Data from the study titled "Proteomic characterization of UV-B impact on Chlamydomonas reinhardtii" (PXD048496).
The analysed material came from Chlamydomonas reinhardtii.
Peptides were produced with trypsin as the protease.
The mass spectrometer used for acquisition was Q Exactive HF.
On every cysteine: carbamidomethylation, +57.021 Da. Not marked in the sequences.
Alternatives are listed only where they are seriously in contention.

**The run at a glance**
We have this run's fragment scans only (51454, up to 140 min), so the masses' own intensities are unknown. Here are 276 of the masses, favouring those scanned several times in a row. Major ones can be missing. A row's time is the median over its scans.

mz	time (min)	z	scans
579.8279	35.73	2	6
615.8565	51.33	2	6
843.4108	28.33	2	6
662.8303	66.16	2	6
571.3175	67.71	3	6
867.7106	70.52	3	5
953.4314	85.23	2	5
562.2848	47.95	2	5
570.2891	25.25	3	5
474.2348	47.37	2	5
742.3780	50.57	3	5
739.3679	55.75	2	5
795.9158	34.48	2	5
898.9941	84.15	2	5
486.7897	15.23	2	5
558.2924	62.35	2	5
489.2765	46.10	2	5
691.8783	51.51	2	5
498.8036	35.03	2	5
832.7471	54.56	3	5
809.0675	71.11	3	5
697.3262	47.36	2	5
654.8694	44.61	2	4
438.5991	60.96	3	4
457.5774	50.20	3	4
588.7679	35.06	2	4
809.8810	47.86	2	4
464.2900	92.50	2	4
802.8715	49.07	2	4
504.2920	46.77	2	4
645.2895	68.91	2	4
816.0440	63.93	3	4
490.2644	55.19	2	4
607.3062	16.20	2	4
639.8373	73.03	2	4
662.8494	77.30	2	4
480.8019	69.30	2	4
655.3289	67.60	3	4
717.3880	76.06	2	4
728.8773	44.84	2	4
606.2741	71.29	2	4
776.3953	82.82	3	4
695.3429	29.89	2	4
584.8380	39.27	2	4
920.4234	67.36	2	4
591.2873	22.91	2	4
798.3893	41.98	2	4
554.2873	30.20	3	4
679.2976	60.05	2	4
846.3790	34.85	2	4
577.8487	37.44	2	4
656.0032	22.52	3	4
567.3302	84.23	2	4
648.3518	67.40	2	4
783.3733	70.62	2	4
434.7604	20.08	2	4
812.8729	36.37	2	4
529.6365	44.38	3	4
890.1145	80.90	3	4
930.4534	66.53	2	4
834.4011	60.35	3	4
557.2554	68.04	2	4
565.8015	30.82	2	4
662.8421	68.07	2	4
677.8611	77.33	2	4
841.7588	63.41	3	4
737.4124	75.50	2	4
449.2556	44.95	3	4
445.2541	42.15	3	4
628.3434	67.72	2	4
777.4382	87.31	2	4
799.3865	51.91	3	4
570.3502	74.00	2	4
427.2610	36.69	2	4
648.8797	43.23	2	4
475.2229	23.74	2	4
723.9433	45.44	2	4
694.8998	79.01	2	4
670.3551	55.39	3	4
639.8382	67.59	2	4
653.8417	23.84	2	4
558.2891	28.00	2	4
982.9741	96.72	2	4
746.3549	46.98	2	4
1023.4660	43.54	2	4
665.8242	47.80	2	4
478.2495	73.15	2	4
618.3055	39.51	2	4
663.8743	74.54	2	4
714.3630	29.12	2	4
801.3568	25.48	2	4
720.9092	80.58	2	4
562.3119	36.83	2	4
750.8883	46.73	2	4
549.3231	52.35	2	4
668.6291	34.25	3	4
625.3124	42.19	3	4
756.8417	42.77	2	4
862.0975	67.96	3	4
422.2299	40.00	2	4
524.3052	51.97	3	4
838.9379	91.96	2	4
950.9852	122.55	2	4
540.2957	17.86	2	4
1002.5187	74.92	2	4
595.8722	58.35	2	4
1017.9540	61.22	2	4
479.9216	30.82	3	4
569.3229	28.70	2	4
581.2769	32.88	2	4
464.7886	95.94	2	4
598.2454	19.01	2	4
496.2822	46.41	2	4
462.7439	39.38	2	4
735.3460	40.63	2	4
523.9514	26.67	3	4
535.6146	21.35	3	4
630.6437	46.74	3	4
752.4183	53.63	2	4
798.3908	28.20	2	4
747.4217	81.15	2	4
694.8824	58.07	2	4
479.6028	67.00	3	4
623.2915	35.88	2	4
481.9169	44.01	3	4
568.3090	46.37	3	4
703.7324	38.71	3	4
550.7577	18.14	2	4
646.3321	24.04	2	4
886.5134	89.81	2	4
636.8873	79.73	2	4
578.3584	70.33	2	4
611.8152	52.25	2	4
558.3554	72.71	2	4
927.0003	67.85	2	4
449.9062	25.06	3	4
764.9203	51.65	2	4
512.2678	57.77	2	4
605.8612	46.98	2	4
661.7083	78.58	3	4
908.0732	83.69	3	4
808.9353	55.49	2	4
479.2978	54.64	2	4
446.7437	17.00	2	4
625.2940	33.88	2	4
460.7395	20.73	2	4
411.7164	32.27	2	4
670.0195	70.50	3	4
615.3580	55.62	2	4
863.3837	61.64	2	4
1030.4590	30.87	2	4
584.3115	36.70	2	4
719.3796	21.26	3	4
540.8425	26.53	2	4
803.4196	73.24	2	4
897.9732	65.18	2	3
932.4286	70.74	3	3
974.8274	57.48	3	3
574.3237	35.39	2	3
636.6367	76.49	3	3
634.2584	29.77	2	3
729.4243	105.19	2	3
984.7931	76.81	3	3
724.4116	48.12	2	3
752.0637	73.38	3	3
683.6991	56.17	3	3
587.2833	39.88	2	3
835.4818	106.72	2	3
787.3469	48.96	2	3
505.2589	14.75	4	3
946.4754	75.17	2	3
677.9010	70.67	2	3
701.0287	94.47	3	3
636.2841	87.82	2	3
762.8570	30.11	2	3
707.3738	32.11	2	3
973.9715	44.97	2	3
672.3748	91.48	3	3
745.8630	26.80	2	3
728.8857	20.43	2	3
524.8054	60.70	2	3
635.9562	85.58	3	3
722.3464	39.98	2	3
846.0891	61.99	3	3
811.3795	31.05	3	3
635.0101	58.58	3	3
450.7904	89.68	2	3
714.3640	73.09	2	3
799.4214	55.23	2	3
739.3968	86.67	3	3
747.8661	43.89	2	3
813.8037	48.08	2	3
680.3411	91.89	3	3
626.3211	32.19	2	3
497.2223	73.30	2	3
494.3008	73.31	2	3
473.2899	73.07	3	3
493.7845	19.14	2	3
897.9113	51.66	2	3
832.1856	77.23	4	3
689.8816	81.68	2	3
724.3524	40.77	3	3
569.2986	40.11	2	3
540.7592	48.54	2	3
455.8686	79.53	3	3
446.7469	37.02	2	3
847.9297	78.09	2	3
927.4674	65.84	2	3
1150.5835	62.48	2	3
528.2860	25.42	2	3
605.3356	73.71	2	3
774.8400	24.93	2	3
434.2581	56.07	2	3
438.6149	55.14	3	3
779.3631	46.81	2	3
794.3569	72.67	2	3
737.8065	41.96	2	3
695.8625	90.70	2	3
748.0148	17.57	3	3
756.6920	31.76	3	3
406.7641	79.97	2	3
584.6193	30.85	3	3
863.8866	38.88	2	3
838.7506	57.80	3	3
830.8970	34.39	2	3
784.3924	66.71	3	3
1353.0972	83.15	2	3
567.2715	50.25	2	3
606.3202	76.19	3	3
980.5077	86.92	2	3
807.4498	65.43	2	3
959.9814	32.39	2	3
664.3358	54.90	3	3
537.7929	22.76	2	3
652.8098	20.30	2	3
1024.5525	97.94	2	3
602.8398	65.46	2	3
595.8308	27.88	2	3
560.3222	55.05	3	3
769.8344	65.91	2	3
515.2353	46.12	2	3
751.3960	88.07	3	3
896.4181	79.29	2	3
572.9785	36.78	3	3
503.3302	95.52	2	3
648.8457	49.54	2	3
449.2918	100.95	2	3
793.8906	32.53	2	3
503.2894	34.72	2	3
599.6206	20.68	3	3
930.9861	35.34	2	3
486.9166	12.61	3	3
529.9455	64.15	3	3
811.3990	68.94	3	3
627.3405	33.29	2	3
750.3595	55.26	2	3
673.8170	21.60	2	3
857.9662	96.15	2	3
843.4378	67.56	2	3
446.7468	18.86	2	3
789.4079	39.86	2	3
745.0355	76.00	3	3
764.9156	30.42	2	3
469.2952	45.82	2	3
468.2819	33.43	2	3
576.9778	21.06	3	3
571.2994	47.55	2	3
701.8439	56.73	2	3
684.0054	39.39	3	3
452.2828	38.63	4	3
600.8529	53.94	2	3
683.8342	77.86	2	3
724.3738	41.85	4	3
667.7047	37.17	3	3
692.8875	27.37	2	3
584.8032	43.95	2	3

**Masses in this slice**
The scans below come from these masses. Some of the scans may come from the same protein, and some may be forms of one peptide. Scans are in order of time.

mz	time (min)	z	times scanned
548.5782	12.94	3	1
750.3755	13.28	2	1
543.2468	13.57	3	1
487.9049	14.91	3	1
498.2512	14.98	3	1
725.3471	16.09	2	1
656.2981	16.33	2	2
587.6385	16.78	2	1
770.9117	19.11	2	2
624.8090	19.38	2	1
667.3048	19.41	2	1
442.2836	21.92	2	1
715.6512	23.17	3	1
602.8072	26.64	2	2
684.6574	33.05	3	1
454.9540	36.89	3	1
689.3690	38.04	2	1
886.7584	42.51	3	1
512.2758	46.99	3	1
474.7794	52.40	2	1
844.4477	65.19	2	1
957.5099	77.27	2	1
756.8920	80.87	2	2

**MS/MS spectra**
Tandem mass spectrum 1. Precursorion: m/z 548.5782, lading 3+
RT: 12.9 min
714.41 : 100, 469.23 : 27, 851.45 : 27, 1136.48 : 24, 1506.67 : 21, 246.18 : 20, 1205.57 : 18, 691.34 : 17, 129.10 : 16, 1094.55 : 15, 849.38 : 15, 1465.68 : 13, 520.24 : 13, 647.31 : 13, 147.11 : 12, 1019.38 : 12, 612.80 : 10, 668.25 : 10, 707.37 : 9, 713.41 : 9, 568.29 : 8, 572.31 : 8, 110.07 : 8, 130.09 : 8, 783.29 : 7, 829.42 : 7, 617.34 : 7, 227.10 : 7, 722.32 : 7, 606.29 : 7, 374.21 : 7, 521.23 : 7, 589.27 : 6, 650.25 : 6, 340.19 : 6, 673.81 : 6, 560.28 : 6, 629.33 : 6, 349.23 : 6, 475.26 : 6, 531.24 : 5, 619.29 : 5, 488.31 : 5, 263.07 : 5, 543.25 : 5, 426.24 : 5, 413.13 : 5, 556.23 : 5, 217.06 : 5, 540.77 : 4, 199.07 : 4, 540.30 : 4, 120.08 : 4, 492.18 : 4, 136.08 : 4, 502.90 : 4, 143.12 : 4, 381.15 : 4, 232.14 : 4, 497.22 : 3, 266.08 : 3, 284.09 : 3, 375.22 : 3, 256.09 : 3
Assignments: y1 at 147.11 | y2 at 246.18 | y3 at 375.22 | y4 at 488.31 | y5 at 617.34 | y6 at 714.41 | y7 at 851.45 | y7++ at 426.24 | y9 at 1094.55 | y12++ at 691.34 | b2 at 263.07 | y1-H2O at 129.10 | y1-NH3 at 130.09 | y10-H2O at 1205.57 | b2-CH4SO at 199.07 | b3-CH4SO at 256.09 | int PEI at 340.19 | int PEIE at 469.23 | int PEIEV at 568.29 | imm. H at 110.07
Best candidate: M[Oxidation]DGTENEHPEIEVK
ID confidence: very high, 99%
From: Protein disulfide-isomerase (PDI, O48949)

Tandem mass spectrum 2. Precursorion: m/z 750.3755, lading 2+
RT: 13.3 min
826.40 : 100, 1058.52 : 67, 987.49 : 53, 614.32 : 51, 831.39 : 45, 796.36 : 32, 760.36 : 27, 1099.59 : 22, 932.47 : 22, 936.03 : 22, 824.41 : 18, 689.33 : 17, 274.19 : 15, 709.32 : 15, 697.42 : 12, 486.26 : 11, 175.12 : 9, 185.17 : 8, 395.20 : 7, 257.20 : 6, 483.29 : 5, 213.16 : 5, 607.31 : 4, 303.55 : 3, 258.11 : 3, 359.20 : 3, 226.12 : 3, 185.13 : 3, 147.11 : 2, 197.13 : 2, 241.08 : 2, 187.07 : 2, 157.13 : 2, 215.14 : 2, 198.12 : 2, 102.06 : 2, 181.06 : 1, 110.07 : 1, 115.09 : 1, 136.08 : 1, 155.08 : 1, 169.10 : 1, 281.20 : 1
Assignments: y1 at 175.12 | y6 at 689.33 | y7 at 760.36 | y8 at 831.39 | y10 at 987.49 | y11 at 1058.52 | b2 at 185.13 | a2 at 157.13 | int GAE at 258.11 | imm. E at 102.06
Best candidate: ALEQAGVAAGAEQER
ID confidence: very high, 99%
From: type I protein arginine methyltransferase (CHLRE_02g141626v5, A0A2K3E4A6)

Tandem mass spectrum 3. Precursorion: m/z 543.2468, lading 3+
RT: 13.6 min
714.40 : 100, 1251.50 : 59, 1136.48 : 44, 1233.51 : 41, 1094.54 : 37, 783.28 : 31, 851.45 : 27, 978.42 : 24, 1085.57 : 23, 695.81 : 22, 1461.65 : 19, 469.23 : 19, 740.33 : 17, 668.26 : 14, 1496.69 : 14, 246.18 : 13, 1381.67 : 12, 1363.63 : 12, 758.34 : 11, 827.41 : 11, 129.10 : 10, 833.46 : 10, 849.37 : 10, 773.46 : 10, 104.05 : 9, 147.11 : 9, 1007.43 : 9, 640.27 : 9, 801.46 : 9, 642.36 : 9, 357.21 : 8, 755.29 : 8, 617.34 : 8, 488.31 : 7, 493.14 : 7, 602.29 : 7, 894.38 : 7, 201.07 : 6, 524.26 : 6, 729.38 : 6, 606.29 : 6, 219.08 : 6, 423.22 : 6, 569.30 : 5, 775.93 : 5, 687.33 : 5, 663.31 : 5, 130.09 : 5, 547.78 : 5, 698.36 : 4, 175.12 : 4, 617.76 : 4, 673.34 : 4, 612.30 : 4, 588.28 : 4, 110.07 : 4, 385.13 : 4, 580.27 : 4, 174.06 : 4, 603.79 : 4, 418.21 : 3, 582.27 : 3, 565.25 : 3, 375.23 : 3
Compared with scan 1, this peptide measures about 15.99 Da lighter. The peaks in common include scan 1's y1, y2, y3, y4, y5, y6, y7 and y9.
Assignments: y1 at 147.11 | y2 at 246.18 | y3 at 375.23 | y4 at 488.31 | y5 at 617.34 | y6 at 714.40 | y7 at 851.45 | y9 at 1094.54 | y9++ at 547.78 | y10++ at 612.30 | y12 at 1381.67 | y13 at 1496.69 | y1-H2O at 129.10 | y1-NH3 at 130.09 | y3-H2O at 357.21 | y7-H2O at 833.46 | y10-NH3++ at 603.79 | y12-H2O at 1363.63 | y13-NH3++ at 740.33 | a2 at 219.08 | int PEIE at 469.23 | imm. M at 104.05 | imm. H at 110.07
Best candidate: MDGTENEHPEIEVK
ID confidence: very high, 99%
From: Protein disulfide-isomerase (PDI, O48949)

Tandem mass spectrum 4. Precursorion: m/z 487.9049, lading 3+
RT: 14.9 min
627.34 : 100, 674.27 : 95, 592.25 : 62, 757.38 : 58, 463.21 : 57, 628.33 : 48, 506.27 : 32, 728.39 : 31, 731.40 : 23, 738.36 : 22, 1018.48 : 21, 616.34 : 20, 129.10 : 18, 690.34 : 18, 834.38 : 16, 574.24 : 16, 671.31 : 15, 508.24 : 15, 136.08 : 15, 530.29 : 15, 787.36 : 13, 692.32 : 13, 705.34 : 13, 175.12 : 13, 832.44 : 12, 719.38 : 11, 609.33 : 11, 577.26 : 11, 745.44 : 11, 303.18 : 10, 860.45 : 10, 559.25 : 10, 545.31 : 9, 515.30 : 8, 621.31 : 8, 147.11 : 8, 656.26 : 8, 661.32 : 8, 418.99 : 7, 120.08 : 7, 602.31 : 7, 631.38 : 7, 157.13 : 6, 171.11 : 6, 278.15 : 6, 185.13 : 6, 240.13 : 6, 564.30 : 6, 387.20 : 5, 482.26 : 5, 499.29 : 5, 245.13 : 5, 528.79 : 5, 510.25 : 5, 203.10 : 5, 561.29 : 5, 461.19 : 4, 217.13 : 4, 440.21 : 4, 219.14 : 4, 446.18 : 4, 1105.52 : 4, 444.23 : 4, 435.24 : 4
Assignments: y1 at 175.12 | y3 at 303.18 | y4 at 463.21 | y5 at 592.25 | y6 at 705.34 | y7 at 834.38 | b4 at 499.29 | b5 at 628.33 | b6 at 757.38 | y4-NH3 at 446.18 | y5-H2O at 574.24 | b2-H2O at 240.13 | b4-NH3 at 482.26
Best candidate: KEQLEELECAGR
ID confidence: very high, 99%
From: Obg-like ATPase 1 (CHLRE_02g104900v5, A8I495)

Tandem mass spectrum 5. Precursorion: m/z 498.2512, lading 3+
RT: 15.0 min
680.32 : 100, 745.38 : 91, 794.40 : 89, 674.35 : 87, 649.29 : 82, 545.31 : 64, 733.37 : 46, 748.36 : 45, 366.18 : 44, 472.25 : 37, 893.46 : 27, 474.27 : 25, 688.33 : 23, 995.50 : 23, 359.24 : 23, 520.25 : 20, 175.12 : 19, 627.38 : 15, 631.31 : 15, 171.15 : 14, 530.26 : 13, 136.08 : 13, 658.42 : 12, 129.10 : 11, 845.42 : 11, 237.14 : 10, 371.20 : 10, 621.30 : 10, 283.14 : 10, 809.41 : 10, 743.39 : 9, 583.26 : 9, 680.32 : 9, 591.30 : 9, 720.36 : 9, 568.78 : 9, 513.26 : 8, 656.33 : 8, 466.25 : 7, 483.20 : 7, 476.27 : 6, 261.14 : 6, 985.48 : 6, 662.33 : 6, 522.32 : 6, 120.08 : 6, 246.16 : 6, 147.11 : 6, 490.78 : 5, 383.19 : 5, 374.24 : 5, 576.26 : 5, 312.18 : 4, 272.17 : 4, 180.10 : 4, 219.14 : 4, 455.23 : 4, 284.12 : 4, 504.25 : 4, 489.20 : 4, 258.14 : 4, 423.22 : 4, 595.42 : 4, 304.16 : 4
Assignments: y1 at 175.12 | y2 at 246.16 | y3 at 359.24 | y4 at 474.27 | y5 at 545.31 | y6 at 674.35 | y7 at 745.38 | b2 at 237.14 | b3 at 366.18 | b5 at 520.25 | b6 at 649.29 | b7 at 748.36 | y6-H2O at 656.33 | y13-H2O++ at 688.33 | a6 at 621.30 | int EPG at 284.12 | int PGEV at 383.19
Best candidate: VHEPGEVAEADLAR
ID confidence: very high, 99%
From: ARID domain-containing protein (CHLRE_12g508050v5, A0A2K3D2T6)

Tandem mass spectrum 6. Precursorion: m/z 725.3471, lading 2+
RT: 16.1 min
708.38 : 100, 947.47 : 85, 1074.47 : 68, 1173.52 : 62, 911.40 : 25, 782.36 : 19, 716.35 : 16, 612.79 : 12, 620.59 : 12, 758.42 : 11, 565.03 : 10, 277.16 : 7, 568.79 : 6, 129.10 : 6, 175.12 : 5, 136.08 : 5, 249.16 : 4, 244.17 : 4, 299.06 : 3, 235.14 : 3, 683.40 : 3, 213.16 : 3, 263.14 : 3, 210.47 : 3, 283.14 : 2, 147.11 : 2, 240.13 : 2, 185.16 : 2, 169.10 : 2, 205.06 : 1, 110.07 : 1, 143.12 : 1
Assignments: y1 at 175.12 | y8 at 782.36 | y9 at 911.40 | y10 at 1074.47 | b2 at 277.16 | a2 at 249.16 | int YV-CO at 235.14 | int YV at 263.14 | imm. Y at 136.08
Best candidate: LYVYETSTSGSSR
ID confidence: high, 90%
From: Anamorsin homolog (CHLRE_11g475350v5, A0A2K3D8B6)

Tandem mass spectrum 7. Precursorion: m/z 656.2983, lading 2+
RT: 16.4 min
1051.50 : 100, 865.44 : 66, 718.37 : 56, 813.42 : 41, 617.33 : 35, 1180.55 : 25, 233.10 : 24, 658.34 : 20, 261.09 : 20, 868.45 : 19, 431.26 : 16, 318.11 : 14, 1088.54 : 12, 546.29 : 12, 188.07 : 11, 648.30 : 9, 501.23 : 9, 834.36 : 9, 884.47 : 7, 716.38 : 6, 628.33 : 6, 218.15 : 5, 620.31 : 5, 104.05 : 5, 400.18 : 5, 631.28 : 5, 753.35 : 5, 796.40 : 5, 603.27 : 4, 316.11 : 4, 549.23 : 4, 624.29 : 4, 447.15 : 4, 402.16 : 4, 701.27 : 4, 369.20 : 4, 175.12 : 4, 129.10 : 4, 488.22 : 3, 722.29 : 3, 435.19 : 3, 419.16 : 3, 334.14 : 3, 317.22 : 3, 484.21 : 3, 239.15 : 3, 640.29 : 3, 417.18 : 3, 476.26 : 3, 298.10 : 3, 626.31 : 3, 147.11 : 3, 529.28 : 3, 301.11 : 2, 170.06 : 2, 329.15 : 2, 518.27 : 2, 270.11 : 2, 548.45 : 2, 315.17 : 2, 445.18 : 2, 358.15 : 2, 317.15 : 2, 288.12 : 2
Assignments: y1 at 147.11 | y2 at 218.15 | y3 at 317.22 | y4 at 431.26 | y5 at 546.29 | y6 at 617.33 | y7 at 718.37 | y8 at 865.44 | y10 at 1051.50 | y11 at 1180.55 | b2 at 261.09 | b3 at 318.11 | b4 at 447.15 | y1-H2O at 129.10 | a2 at 233.10 | a4 at 419.16 | int TAD-H2O at 270.11 | int TAD at 288.12 | int EGE-H2O at 298.10 | int ADN at 301.11 | int EGE at 316.11 | int DNV at 329.15 | int GEF at 334.14 | int ADNV at 400.18 | int TADN at 402.16 | int GEFT at 435.19 | imm. M at 104.05
Best candidate: MEGEFTADNVAK
ID confidence: very high, 99%
From: Protein disulfide-isomerase (PDI, O48949)

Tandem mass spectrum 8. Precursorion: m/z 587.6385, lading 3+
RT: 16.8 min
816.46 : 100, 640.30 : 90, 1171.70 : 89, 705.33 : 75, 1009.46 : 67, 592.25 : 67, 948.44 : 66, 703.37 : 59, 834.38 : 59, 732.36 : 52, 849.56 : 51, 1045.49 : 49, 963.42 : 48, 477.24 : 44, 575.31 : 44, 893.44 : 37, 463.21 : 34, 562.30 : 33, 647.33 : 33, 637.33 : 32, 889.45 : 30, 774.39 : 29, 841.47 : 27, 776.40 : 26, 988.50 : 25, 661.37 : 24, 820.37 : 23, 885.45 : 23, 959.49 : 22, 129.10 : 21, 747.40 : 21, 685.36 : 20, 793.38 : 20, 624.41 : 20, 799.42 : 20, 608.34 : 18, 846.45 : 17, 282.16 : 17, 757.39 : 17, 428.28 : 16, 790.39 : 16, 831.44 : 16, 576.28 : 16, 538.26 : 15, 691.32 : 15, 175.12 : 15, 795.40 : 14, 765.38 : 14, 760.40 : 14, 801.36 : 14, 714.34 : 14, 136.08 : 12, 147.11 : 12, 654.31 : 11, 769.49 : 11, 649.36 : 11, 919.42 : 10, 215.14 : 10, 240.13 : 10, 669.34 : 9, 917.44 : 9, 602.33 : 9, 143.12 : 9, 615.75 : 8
Assignments: y1 at 175.12 | y4 at 463.21 | y5 at 592.25 | y6 at 705.33 | y7 at 834.38 | y8 at 963.42 | y13++ at 795.40 | b11++ at 649.36 | a2 at 143.12
Best candidate: GLKKEQLEELECAGR isolated at M+1
ID confidence: very high, 99%
From: Obg-like ATPase 1 (CHLRE_02g104900v5, A8I495)

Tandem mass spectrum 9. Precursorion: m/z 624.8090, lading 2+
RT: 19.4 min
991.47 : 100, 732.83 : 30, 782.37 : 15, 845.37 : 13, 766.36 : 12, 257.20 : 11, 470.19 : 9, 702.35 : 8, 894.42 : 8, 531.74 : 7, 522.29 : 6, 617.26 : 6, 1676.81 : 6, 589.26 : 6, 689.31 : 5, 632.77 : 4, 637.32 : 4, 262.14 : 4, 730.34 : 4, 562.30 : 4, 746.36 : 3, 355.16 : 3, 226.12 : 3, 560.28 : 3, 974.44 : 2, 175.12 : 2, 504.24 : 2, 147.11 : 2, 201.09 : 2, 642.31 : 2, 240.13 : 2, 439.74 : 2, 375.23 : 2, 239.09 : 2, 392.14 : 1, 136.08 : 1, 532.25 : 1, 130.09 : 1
Assignments: y1 at 147.11 | y2 at 262.14 | y3 at 375.23 | y4 at 522.29 | y5 at 637.32 | y6 at 766.36 | y7 at 894.42 | y8 at 991.47 | y9++ at 560.28 | y1-NH3 at 130.09 | y8-NH3 at 974.44 | b2-H2O at 240.13 | b6-H2O++ at 355.16 | int PQ at 226.12 | int EDF at 392.14 | int PQED at 470.19 | int PQEDF at 617.26 | int PQEDFL at 730.34
Best candidate: [Acetyl]-SKPQEDFLDK
ID confidence: very high, 99%
From: Peroxisomal biogenesis factor 11 (CHLRE_12g540500v5, A0A2K3D6X8)

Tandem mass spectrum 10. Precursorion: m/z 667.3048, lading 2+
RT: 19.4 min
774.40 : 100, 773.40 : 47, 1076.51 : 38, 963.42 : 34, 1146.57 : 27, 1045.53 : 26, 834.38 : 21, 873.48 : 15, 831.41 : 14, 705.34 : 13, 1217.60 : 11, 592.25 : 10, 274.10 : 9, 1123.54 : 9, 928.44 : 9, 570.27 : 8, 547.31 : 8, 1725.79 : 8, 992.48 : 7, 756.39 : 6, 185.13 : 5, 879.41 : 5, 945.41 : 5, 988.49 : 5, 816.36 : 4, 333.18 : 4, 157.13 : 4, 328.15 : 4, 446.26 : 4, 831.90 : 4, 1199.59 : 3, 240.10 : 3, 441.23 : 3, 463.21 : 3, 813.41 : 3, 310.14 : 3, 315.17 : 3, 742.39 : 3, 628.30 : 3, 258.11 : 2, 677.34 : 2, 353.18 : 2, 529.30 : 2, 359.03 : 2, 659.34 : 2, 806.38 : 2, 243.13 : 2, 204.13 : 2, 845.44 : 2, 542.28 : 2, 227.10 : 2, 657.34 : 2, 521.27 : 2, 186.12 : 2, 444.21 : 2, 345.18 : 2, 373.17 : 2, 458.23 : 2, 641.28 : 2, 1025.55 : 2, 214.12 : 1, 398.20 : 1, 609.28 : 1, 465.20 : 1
Compared with scan 4, the neutral mass is about 128.10 Da lighter. Shared peaks include that scan's y4, y5, y6 and y7.
Assignments: y4 at 463.21 | y5 at 592.25 | y6 at 705.34 | y7 at 834.38 | y8 at 963.42 | y9 at 1076.51 | b2 at 258.11 | y7-H2O at 816.36 | y8-H2O at 945.41 | b2-H2O at 240.10 | b3-H2O at 353.18
Best candidate: EQLEELECAGR
ID confidence: very high, 99%
From: Obg-like ATPase 1 (CHLRE_02g104900v5, A8I495)

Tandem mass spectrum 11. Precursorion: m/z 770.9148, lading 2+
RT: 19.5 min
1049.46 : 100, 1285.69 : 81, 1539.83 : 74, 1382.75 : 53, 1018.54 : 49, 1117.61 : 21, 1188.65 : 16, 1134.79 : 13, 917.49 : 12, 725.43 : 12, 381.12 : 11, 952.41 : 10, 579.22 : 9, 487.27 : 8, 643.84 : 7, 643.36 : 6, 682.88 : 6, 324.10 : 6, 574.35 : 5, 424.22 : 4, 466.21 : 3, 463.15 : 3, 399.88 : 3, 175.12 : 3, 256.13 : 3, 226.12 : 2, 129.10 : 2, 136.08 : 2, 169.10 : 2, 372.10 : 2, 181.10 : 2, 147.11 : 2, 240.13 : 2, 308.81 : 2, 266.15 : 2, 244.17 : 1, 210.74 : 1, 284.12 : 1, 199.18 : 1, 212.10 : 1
Assignments: y1 at 147.11 | y5 at 574.35 | y8 at 917.49 | y9 at 1018.54 | y10 at 1117.61 | y11 at 1188.65 | y12 at 1285.69 | y12++ at 643.36 | y13 at 1382.75 | b3 at 256.13 | b5 at 424.22 | y1-H2O at 129.10 | y13-H2O++ at 682.88 | int PA at 169.10 | int PPA at 266.15
Best candidate: TGPPAVTVEDADKLK
ID confidence: very high, 99%
From: Protein disulfide-isomerase (PDI, O48949)

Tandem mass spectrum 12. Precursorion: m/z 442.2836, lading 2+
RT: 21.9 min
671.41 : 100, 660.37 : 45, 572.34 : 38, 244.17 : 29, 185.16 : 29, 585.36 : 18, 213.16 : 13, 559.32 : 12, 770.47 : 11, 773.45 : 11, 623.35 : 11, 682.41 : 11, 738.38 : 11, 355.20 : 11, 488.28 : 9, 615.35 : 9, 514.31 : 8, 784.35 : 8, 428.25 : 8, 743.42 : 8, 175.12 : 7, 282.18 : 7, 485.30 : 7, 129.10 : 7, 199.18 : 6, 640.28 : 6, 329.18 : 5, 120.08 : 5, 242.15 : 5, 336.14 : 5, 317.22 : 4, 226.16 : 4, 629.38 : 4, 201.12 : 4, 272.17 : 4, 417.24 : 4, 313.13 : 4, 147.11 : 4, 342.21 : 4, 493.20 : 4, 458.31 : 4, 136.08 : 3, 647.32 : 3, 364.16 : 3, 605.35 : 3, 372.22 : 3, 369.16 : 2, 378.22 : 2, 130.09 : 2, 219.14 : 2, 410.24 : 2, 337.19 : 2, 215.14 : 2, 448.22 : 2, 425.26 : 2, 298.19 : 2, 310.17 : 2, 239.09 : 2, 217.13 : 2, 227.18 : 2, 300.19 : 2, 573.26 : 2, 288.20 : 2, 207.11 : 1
Assignments: y1 at 147.11 | y2 at 244.17 | y3 at 372.22 | y4 at 485.30 | y5 at 572.34 | y6 at 671.41 | y7 at 770.47 | b2 at 213.16 | y1-H2O at 129.10 | y1-NH3 at 130.09 | y2-H2O at 226.16 | y3-NH3 at 355.20 | a2 at 185.16 | int SL at 201.12 | int LQ at 242.15 | int VSL-H2O at 282.18 | int VSL at 300.19 | int SLQ at 329.18 | int VSLQ at 428.25
Best candidate: LVVSLQPK
ID confidence: very high, 99%
From: Peroxisomal biogenesis factor 11 (CHLRE_12g540500v5, A0A2K3D6X8)

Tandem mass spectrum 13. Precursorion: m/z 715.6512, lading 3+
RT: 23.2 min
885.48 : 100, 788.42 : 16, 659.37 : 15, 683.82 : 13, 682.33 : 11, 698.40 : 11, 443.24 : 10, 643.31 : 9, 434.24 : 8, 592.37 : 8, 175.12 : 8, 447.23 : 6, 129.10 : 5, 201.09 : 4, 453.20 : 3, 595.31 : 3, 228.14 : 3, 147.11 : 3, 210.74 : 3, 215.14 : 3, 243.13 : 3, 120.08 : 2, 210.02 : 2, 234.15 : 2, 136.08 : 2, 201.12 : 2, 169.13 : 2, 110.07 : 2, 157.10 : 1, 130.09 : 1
Assignments: y1 at 175.12 | y7 at 788.42 | y8 at 885.48 | y8++ at 443.24 | b2 at 201.09 | y8-H2O++ at 434.24 | int LE-CO at 215.14 | int LE at 243.13
Best candidate: EALEDDPECSNPETQALAR
ID confidence: low, 60%
From: ARID domain-containing protein (CHLRE_12g508050v5, A0A2K3D2T6), if the peptide is right

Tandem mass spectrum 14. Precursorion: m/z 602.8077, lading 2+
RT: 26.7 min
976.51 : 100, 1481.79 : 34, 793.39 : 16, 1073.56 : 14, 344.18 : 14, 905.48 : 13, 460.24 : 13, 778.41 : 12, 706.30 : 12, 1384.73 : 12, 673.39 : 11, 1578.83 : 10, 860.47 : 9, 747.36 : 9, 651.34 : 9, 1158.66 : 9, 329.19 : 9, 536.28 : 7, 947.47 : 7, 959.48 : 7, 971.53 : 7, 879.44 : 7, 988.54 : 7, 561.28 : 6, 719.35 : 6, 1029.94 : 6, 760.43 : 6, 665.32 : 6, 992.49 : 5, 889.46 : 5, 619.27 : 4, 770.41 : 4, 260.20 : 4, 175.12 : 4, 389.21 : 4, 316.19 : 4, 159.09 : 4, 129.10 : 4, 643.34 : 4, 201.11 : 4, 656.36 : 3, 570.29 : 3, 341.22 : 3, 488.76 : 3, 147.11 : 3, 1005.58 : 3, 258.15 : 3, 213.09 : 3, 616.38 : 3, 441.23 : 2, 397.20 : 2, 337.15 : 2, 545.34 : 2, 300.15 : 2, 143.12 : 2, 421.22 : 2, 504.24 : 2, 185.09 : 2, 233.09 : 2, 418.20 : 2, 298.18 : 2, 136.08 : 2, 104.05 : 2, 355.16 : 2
Assignments: y1 at 147.11 | y3 at 389.21 | y4 at 536.28 | y5 at 665.32 | y6 at 778.41 | y8 at 976.51 | y8++ at 488.76 | y9 at 1073.56 | y1-H2O at 129.10 | y2-NH3 at 258.15 | y8-NH3 at 959.48 | a2 at 201.11 | int TIE at 344.18 | imm. M at 104.05
Best candidate: MPPTIEFNQK
ID confidence: very high, 99%
From: Protein disulfide-isomerase (PDI, O48949)

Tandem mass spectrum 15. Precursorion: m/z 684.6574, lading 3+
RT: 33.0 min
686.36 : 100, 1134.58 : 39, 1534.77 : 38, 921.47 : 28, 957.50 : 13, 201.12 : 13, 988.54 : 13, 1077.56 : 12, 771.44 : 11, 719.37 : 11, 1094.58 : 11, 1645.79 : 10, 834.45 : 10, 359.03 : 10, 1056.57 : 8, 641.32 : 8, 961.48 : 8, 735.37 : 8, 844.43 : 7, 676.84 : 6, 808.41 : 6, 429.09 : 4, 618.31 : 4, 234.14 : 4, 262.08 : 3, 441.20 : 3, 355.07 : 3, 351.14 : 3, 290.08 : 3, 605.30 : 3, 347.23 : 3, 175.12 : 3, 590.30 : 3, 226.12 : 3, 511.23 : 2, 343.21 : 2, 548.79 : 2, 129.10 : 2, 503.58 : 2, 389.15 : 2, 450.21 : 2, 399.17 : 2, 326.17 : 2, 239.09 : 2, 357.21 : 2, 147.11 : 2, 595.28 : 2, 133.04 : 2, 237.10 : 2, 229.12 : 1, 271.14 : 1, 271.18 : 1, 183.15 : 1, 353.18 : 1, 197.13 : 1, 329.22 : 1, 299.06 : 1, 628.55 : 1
Assignments: y1 at 147.11 | y2 at 234.14 | y3 at 347.23 | y10 at 1094.58 | y11++ at 605.30 | y13++ at 719.37 | y14 at 1534.77 | b2 at 229.12 | b3 at 389.15 | y1-H2O at 129.10 | y3-H2O at 329.22 | y10-NH3 at 1077.56 | y15-H2O at 1645.79 | a2 at 201.12 | int PLD at 326.17 | int PLDD at 441.20 | imm. C(cam) at 133.04
Best candidate: DICEPLDDGTKDQAFISK
ID confidence: very high, 99%
From: Guanosine nucleotide diphosphate dissociation inhibitor (CHLRE_09g388467v5, A8J146)

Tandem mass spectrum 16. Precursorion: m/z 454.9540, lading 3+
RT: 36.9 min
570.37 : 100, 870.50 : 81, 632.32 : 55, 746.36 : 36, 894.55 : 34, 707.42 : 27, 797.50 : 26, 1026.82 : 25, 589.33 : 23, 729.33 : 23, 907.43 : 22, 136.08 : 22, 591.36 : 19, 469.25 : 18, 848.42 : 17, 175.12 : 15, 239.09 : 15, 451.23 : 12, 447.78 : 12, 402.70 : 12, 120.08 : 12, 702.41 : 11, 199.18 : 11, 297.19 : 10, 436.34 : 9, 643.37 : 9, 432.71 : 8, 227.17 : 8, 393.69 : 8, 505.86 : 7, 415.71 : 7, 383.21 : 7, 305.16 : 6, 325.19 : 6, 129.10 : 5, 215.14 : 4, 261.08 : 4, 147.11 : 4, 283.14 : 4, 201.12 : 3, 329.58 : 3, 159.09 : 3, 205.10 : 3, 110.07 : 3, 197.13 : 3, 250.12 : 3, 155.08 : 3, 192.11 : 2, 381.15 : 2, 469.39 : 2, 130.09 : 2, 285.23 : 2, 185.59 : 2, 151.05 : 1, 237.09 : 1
Assignments: y1 at 175.12 | y5 at 570.37 | y8 at 797.50 | y9 at 894.55 | y9++ at 447.78 | b2 at 227.17 | a2 at 199.18 | int PGAV at 325.19
Best candidate: LLEIPGAVPAVKR
ID confidence: high, 90%
From: ARID domain-containing protein (CHLRE_12g508050v5, A0A2K3D2T6)

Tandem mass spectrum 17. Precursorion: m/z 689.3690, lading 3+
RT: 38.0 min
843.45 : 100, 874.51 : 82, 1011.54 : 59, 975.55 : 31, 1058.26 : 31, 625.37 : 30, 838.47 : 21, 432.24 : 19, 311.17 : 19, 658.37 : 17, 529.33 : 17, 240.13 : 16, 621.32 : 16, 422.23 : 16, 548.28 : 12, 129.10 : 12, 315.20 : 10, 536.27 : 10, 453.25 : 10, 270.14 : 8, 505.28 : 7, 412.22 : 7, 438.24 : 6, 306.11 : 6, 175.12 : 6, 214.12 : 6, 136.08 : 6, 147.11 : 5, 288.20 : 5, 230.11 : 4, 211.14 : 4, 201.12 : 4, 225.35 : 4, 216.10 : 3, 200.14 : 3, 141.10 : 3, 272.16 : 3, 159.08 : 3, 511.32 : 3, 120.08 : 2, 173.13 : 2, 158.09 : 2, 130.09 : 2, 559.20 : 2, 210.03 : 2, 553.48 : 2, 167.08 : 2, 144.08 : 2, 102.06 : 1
Assignments: y1 at 147.11 | y4 at 432.24 | y8 at 843.45 | y8++ at 422.23 | y10 at 1011.54 | b2 at 159.08 | b3 at 272.16 | y1-H2O at 129.10 | y1-NH3 at 130.09 | b5-H2O at 412.22 | int SAA at 230.11 | int APA at 240.13
Best candidate: SALSAALAGGPSAPAPSVQPSTK isolated at M+1
ID confidence: high, 90%
From: ATP-grasp domain-containing protein (CHLRE_13g582800v5, A0A2K3D0I5)

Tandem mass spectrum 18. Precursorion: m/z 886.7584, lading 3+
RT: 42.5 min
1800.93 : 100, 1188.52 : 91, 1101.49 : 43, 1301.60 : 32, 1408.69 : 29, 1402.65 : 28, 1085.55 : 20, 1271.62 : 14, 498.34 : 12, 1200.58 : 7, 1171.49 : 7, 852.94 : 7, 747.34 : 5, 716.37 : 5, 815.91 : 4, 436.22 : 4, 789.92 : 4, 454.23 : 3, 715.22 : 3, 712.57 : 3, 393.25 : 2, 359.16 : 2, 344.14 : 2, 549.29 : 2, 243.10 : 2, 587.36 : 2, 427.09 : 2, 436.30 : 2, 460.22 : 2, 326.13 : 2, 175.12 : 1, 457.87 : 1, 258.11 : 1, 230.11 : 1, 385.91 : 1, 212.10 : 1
Assignments: y1 at 175.12 | y4 at 498.34 | y11 at 1085.55 | y12 at 1200.58 | y13 at 1271.62 | y14 at 1408.69 | y18 at 1800.93 | b2 at 243.10 | b3 at 344.14 | b3-H2O at 326.13 | int TQ-H2O at 212.10 | int TQ at 230.11 | int QE at 258.11 | int ETQ at 359.16 | int PPVV at 393.25
Best candidate: [Acetyl]-AETQEEQPPVVHADGAAGDTDLPLR
ID confidence: high, 90%
From: ARID domain-containing protein (CHLRE_12g508050v5, A0A2K3D2T6)
Probable co-eluting peptide: ELQTISPQEAAEWDR (2+, m/z 886.92): y6 at 747.34 | y9 at 1101.49 | y10 at 1188.52 | y12 at 1402.65

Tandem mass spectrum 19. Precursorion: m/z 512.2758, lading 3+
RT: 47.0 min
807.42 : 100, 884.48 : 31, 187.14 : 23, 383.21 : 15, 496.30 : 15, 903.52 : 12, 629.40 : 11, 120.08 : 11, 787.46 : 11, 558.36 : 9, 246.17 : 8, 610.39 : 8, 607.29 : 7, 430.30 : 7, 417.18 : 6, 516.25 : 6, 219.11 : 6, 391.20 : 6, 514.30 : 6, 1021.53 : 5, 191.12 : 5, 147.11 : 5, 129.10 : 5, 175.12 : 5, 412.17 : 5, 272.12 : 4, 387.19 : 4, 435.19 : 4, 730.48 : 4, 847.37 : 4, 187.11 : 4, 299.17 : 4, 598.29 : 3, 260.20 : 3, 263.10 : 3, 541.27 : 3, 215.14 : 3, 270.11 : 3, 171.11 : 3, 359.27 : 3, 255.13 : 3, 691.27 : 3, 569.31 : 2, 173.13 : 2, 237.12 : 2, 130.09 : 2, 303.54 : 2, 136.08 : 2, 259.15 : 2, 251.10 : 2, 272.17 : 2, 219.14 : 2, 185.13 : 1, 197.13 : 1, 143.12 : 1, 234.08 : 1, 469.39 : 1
Assignments: y1 at 147.11 | y2 at 260.20 | y3 at 359.27 | y4 at 430.30 | y5 at 558.36 | y6 at 629.40 | y8 at 787.46 | b2 at 219.11 | b4 at 435.19 | y1-H2O at 129.10 | y1-NH3 at 130.09 | y9-H2O at 884.48 | b4-H2O at 417.18 | b5-H2O at 516.25 | a2 at 191.12 | int VDG at 272.12 | int QAV at 299.17 | imm. F at 120.08
Best candidate: FAESVVDGTAQAVLK
ID confidence: very high, 99%
From: Protein disulfide-isomerase (PDI, O48949)

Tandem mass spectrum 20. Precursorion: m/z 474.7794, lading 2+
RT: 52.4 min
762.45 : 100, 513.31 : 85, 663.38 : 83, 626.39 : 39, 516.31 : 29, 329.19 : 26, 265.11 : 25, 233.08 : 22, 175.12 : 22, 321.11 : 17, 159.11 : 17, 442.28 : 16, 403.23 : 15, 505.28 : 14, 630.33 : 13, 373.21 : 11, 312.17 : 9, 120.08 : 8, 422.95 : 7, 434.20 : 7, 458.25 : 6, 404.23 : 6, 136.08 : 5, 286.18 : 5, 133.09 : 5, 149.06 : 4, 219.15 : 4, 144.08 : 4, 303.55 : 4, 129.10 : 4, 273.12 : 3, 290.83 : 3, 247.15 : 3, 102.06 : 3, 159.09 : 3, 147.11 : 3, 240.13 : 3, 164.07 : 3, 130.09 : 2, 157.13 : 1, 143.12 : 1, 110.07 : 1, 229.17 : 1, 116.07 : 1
Assignments: y1 at 175.12 | y3 at 403.23 | y4 at 516.31 | y5 at 663.38 | y6 at 762.45 | b3 at 286.18 | y2-NH3 at 273.12 | a2 at 159.11 | int VF-CO at 219.15 | int VF at 247.15 | imm. F at 120.08
Best candidate: SVVFLLDR
ID confidence: very high, 99%
From: VWFA domain-containing protein (CHLRE_08g364300v5, A0A2K3DGS4)

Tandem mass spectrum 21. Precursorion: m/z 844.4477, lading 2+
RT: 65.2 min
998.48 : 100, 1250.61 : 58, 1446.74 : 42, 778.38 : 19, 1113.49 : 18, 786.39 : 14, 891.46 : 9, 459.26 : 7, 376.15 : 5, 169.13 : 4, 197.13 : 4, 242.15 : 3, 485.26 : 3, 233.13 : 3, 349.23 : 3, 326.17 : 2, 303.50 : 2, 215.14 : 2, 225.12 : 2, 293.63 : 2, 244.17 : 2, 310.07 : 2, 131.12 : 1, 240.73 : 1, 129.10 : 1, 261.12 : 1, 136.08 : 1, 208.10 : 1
Assignments: y2 at 244.17 | y4 at 459.26 | y11 at 1250.61 | y13 at 1446.74 | b2 at 242.15 | y1-H2O at 129.10 | b2-NH3 at 225.12
Best candidate: LQPVTSDFLDITNPK
ID confidence: high, 90%
From: Ubiquitin fusion degradation protein (CHLRE_14g613350v5, A0A2K3CXE6)

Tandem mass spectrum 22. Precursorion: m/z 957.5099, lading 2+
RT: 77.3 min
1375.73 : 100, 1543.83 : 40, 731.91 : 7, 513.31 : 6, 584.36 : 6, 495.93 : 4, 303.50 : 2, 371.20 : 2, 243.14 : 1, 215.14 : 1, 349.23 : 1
Assignments: y4 at 513.31 | y5 at 584.36 | y12 at 1375.73 | y14 at 1543.83 | b2 at 243.14 | b3 at 371.20 | a2 at 215.14
Best candidate: LEQPAPAYEALFAPIQR
ID confidence: high, 90%
From: ARID domain-containing protein (CHLRE_12g508050v5, A0A2K3D2T6)

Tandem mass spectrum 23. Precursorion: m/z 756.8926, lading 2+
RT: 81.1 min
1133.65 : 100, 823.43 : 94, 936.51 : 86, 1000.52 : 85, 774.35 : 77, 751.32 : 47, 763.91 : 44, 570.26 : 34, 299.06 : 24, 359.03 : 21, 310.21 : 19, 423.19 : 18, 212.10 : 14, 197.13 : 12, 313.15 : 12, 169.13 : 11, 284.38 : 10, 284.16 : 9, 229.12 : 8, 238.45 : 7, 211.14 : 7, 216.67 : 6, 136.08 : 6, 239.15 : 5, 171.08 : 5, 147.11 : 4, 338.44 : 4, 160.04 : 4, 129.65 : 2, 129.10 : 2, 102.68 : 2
Assignments: y1 at 147.11 | y3 at 423.19 | y4 at 570.26 | y6 at 774.35 | y8 at 1000.52 | y1-H2O at 129.10 | y7-CH4SO at 823.43 | y8-CH4SO at 936.51 | b3-H2O at 212.10 | int SPV at 284.16 | int PVL at 310.21
Best candidate: GATSPVLLGFFM[Oxidation]EK
ID confidence: high, 90%
From: Protein disulfide-isomerase (PDI, O48949)

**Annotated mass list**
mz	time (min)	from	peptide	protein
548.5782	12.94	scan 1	M[Oxidation]DGTENEHPEIEVK	PDI
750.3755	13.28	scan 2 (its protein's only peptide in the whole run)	ALEQAGVAAGAEQER	type I protein arginine methyltransferase (A0A2K3E4A6) (rests on one peptide)
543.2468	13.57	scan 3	MDGTENEHPEIEVK	PDI
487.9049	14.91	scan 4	KEQLEELECAGR	Obg-like ATPase 1 (A8I495)
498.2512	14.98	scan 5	VHEPGEVAEADLAR	ARID domain-containing protein (A0A2K3D2T6)
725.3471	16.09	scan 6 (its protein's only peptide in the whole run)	LYVYETSTSGSSR	Anamorsin homolog (A0A2K3D8B6) (rests on one peptide)
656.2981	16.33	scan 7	MEGEFTADNVAK	PDI
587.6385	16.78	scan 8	GLKKEQLEELECAGR isolated at M+1	Obg-like ATPase 1 (A8I495)
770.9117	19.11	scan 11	TGPPAVTVEDADKLK	PDI
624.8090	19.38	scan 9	[Acetyl]-SKPQEDFLDK	Peroxisomal biogenesis factor 11 (A0A2K3D6X8)
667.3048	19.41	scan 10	EQLEELECAGR	Obg-like ATPase 1 (A8I495)
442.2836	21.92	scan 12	LVVSLQPK	Peroxisomal biogenesis factor 11 (A0A2K3D6X8)
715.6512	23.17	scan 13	EALEDDPECSNPETQALAR (uncertain)	ARID domain-containing protein (A0A2K3D2T6), if the peptide is right
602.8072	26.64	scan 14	MPPTIEFNQK	PDI
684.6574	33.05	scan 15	DICEPLDDGTKDQAFISK	Guanosine nucleotide diphosphate dissociation inhibitor (A8J146)
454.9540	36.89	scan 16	LLEIPGAVPAVKR	ARID domain-containing protein (A0A2K3D2T6)
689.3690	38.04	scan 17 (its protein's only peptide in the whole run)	SALSAALAGGPSAPAPSVQPSTK isolated at M+1	ATP-grasp domain-containing protein (A0A2K3D0I5) (rests on one peptide)
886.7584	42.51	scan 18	[Acetyl]-AETQEEQPPVVHADGAAGDTDLPLR	ARID domain-containing protein (A0A2K3D2T6)
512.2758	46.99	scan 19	FAESVVDGTAQAVLK	PDI
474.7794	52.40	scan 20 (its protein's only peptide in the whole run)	SVVFLLDR	VWFA domain-containing protein (A0A2K3DGS4) (rests on one peptide)
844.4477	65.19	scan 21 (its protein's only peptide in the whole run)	LQPVTSDFLDITNPK	Ubiquitin fusion degradation protein (A0A2K3CXE6) (rests on one peptide)
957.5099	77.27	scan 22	LEQPAPAYEALFAPIQR	ARID domain-containing protein (A0A2K3D2T6)
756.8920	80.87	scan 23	GATSPVLLGFFM[Oxidation]EK	PDI

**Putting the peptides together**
- Scans 1, 3, 7, 11, 14, 19 and 23: 6 peptides of Protein disulfide-isomerase (PDI, O48949). These scans cover residues 156-170, 261-270, 337-350, 356-382 and 451-464 of its 532 residues.
- Scans 4, 8 and 10: 3 peptides of Obg-like ATPase 1 (CHLRE_02g104900v5, A8I495). These scans cover residues 173-187 of its 391 residues.
- Scans 5, 16, 18 and 22: 4 peptides of ARID domain-containing protein (CHLRE_12g508050v5, A0A2K3D2T6). These scans cover residues 2-26, 106-122, 737-750 and 1591-1603 of its 1663 residues. Scan 13 may belong here too.
- Scans 9 and 12: 2 peptides of Peroxisomal biogenesis factor 11 (CHLRE_12g540500v5, A0A2K3D6X8). These scans cover residues 2-11 and 35-42 of its 237 residues.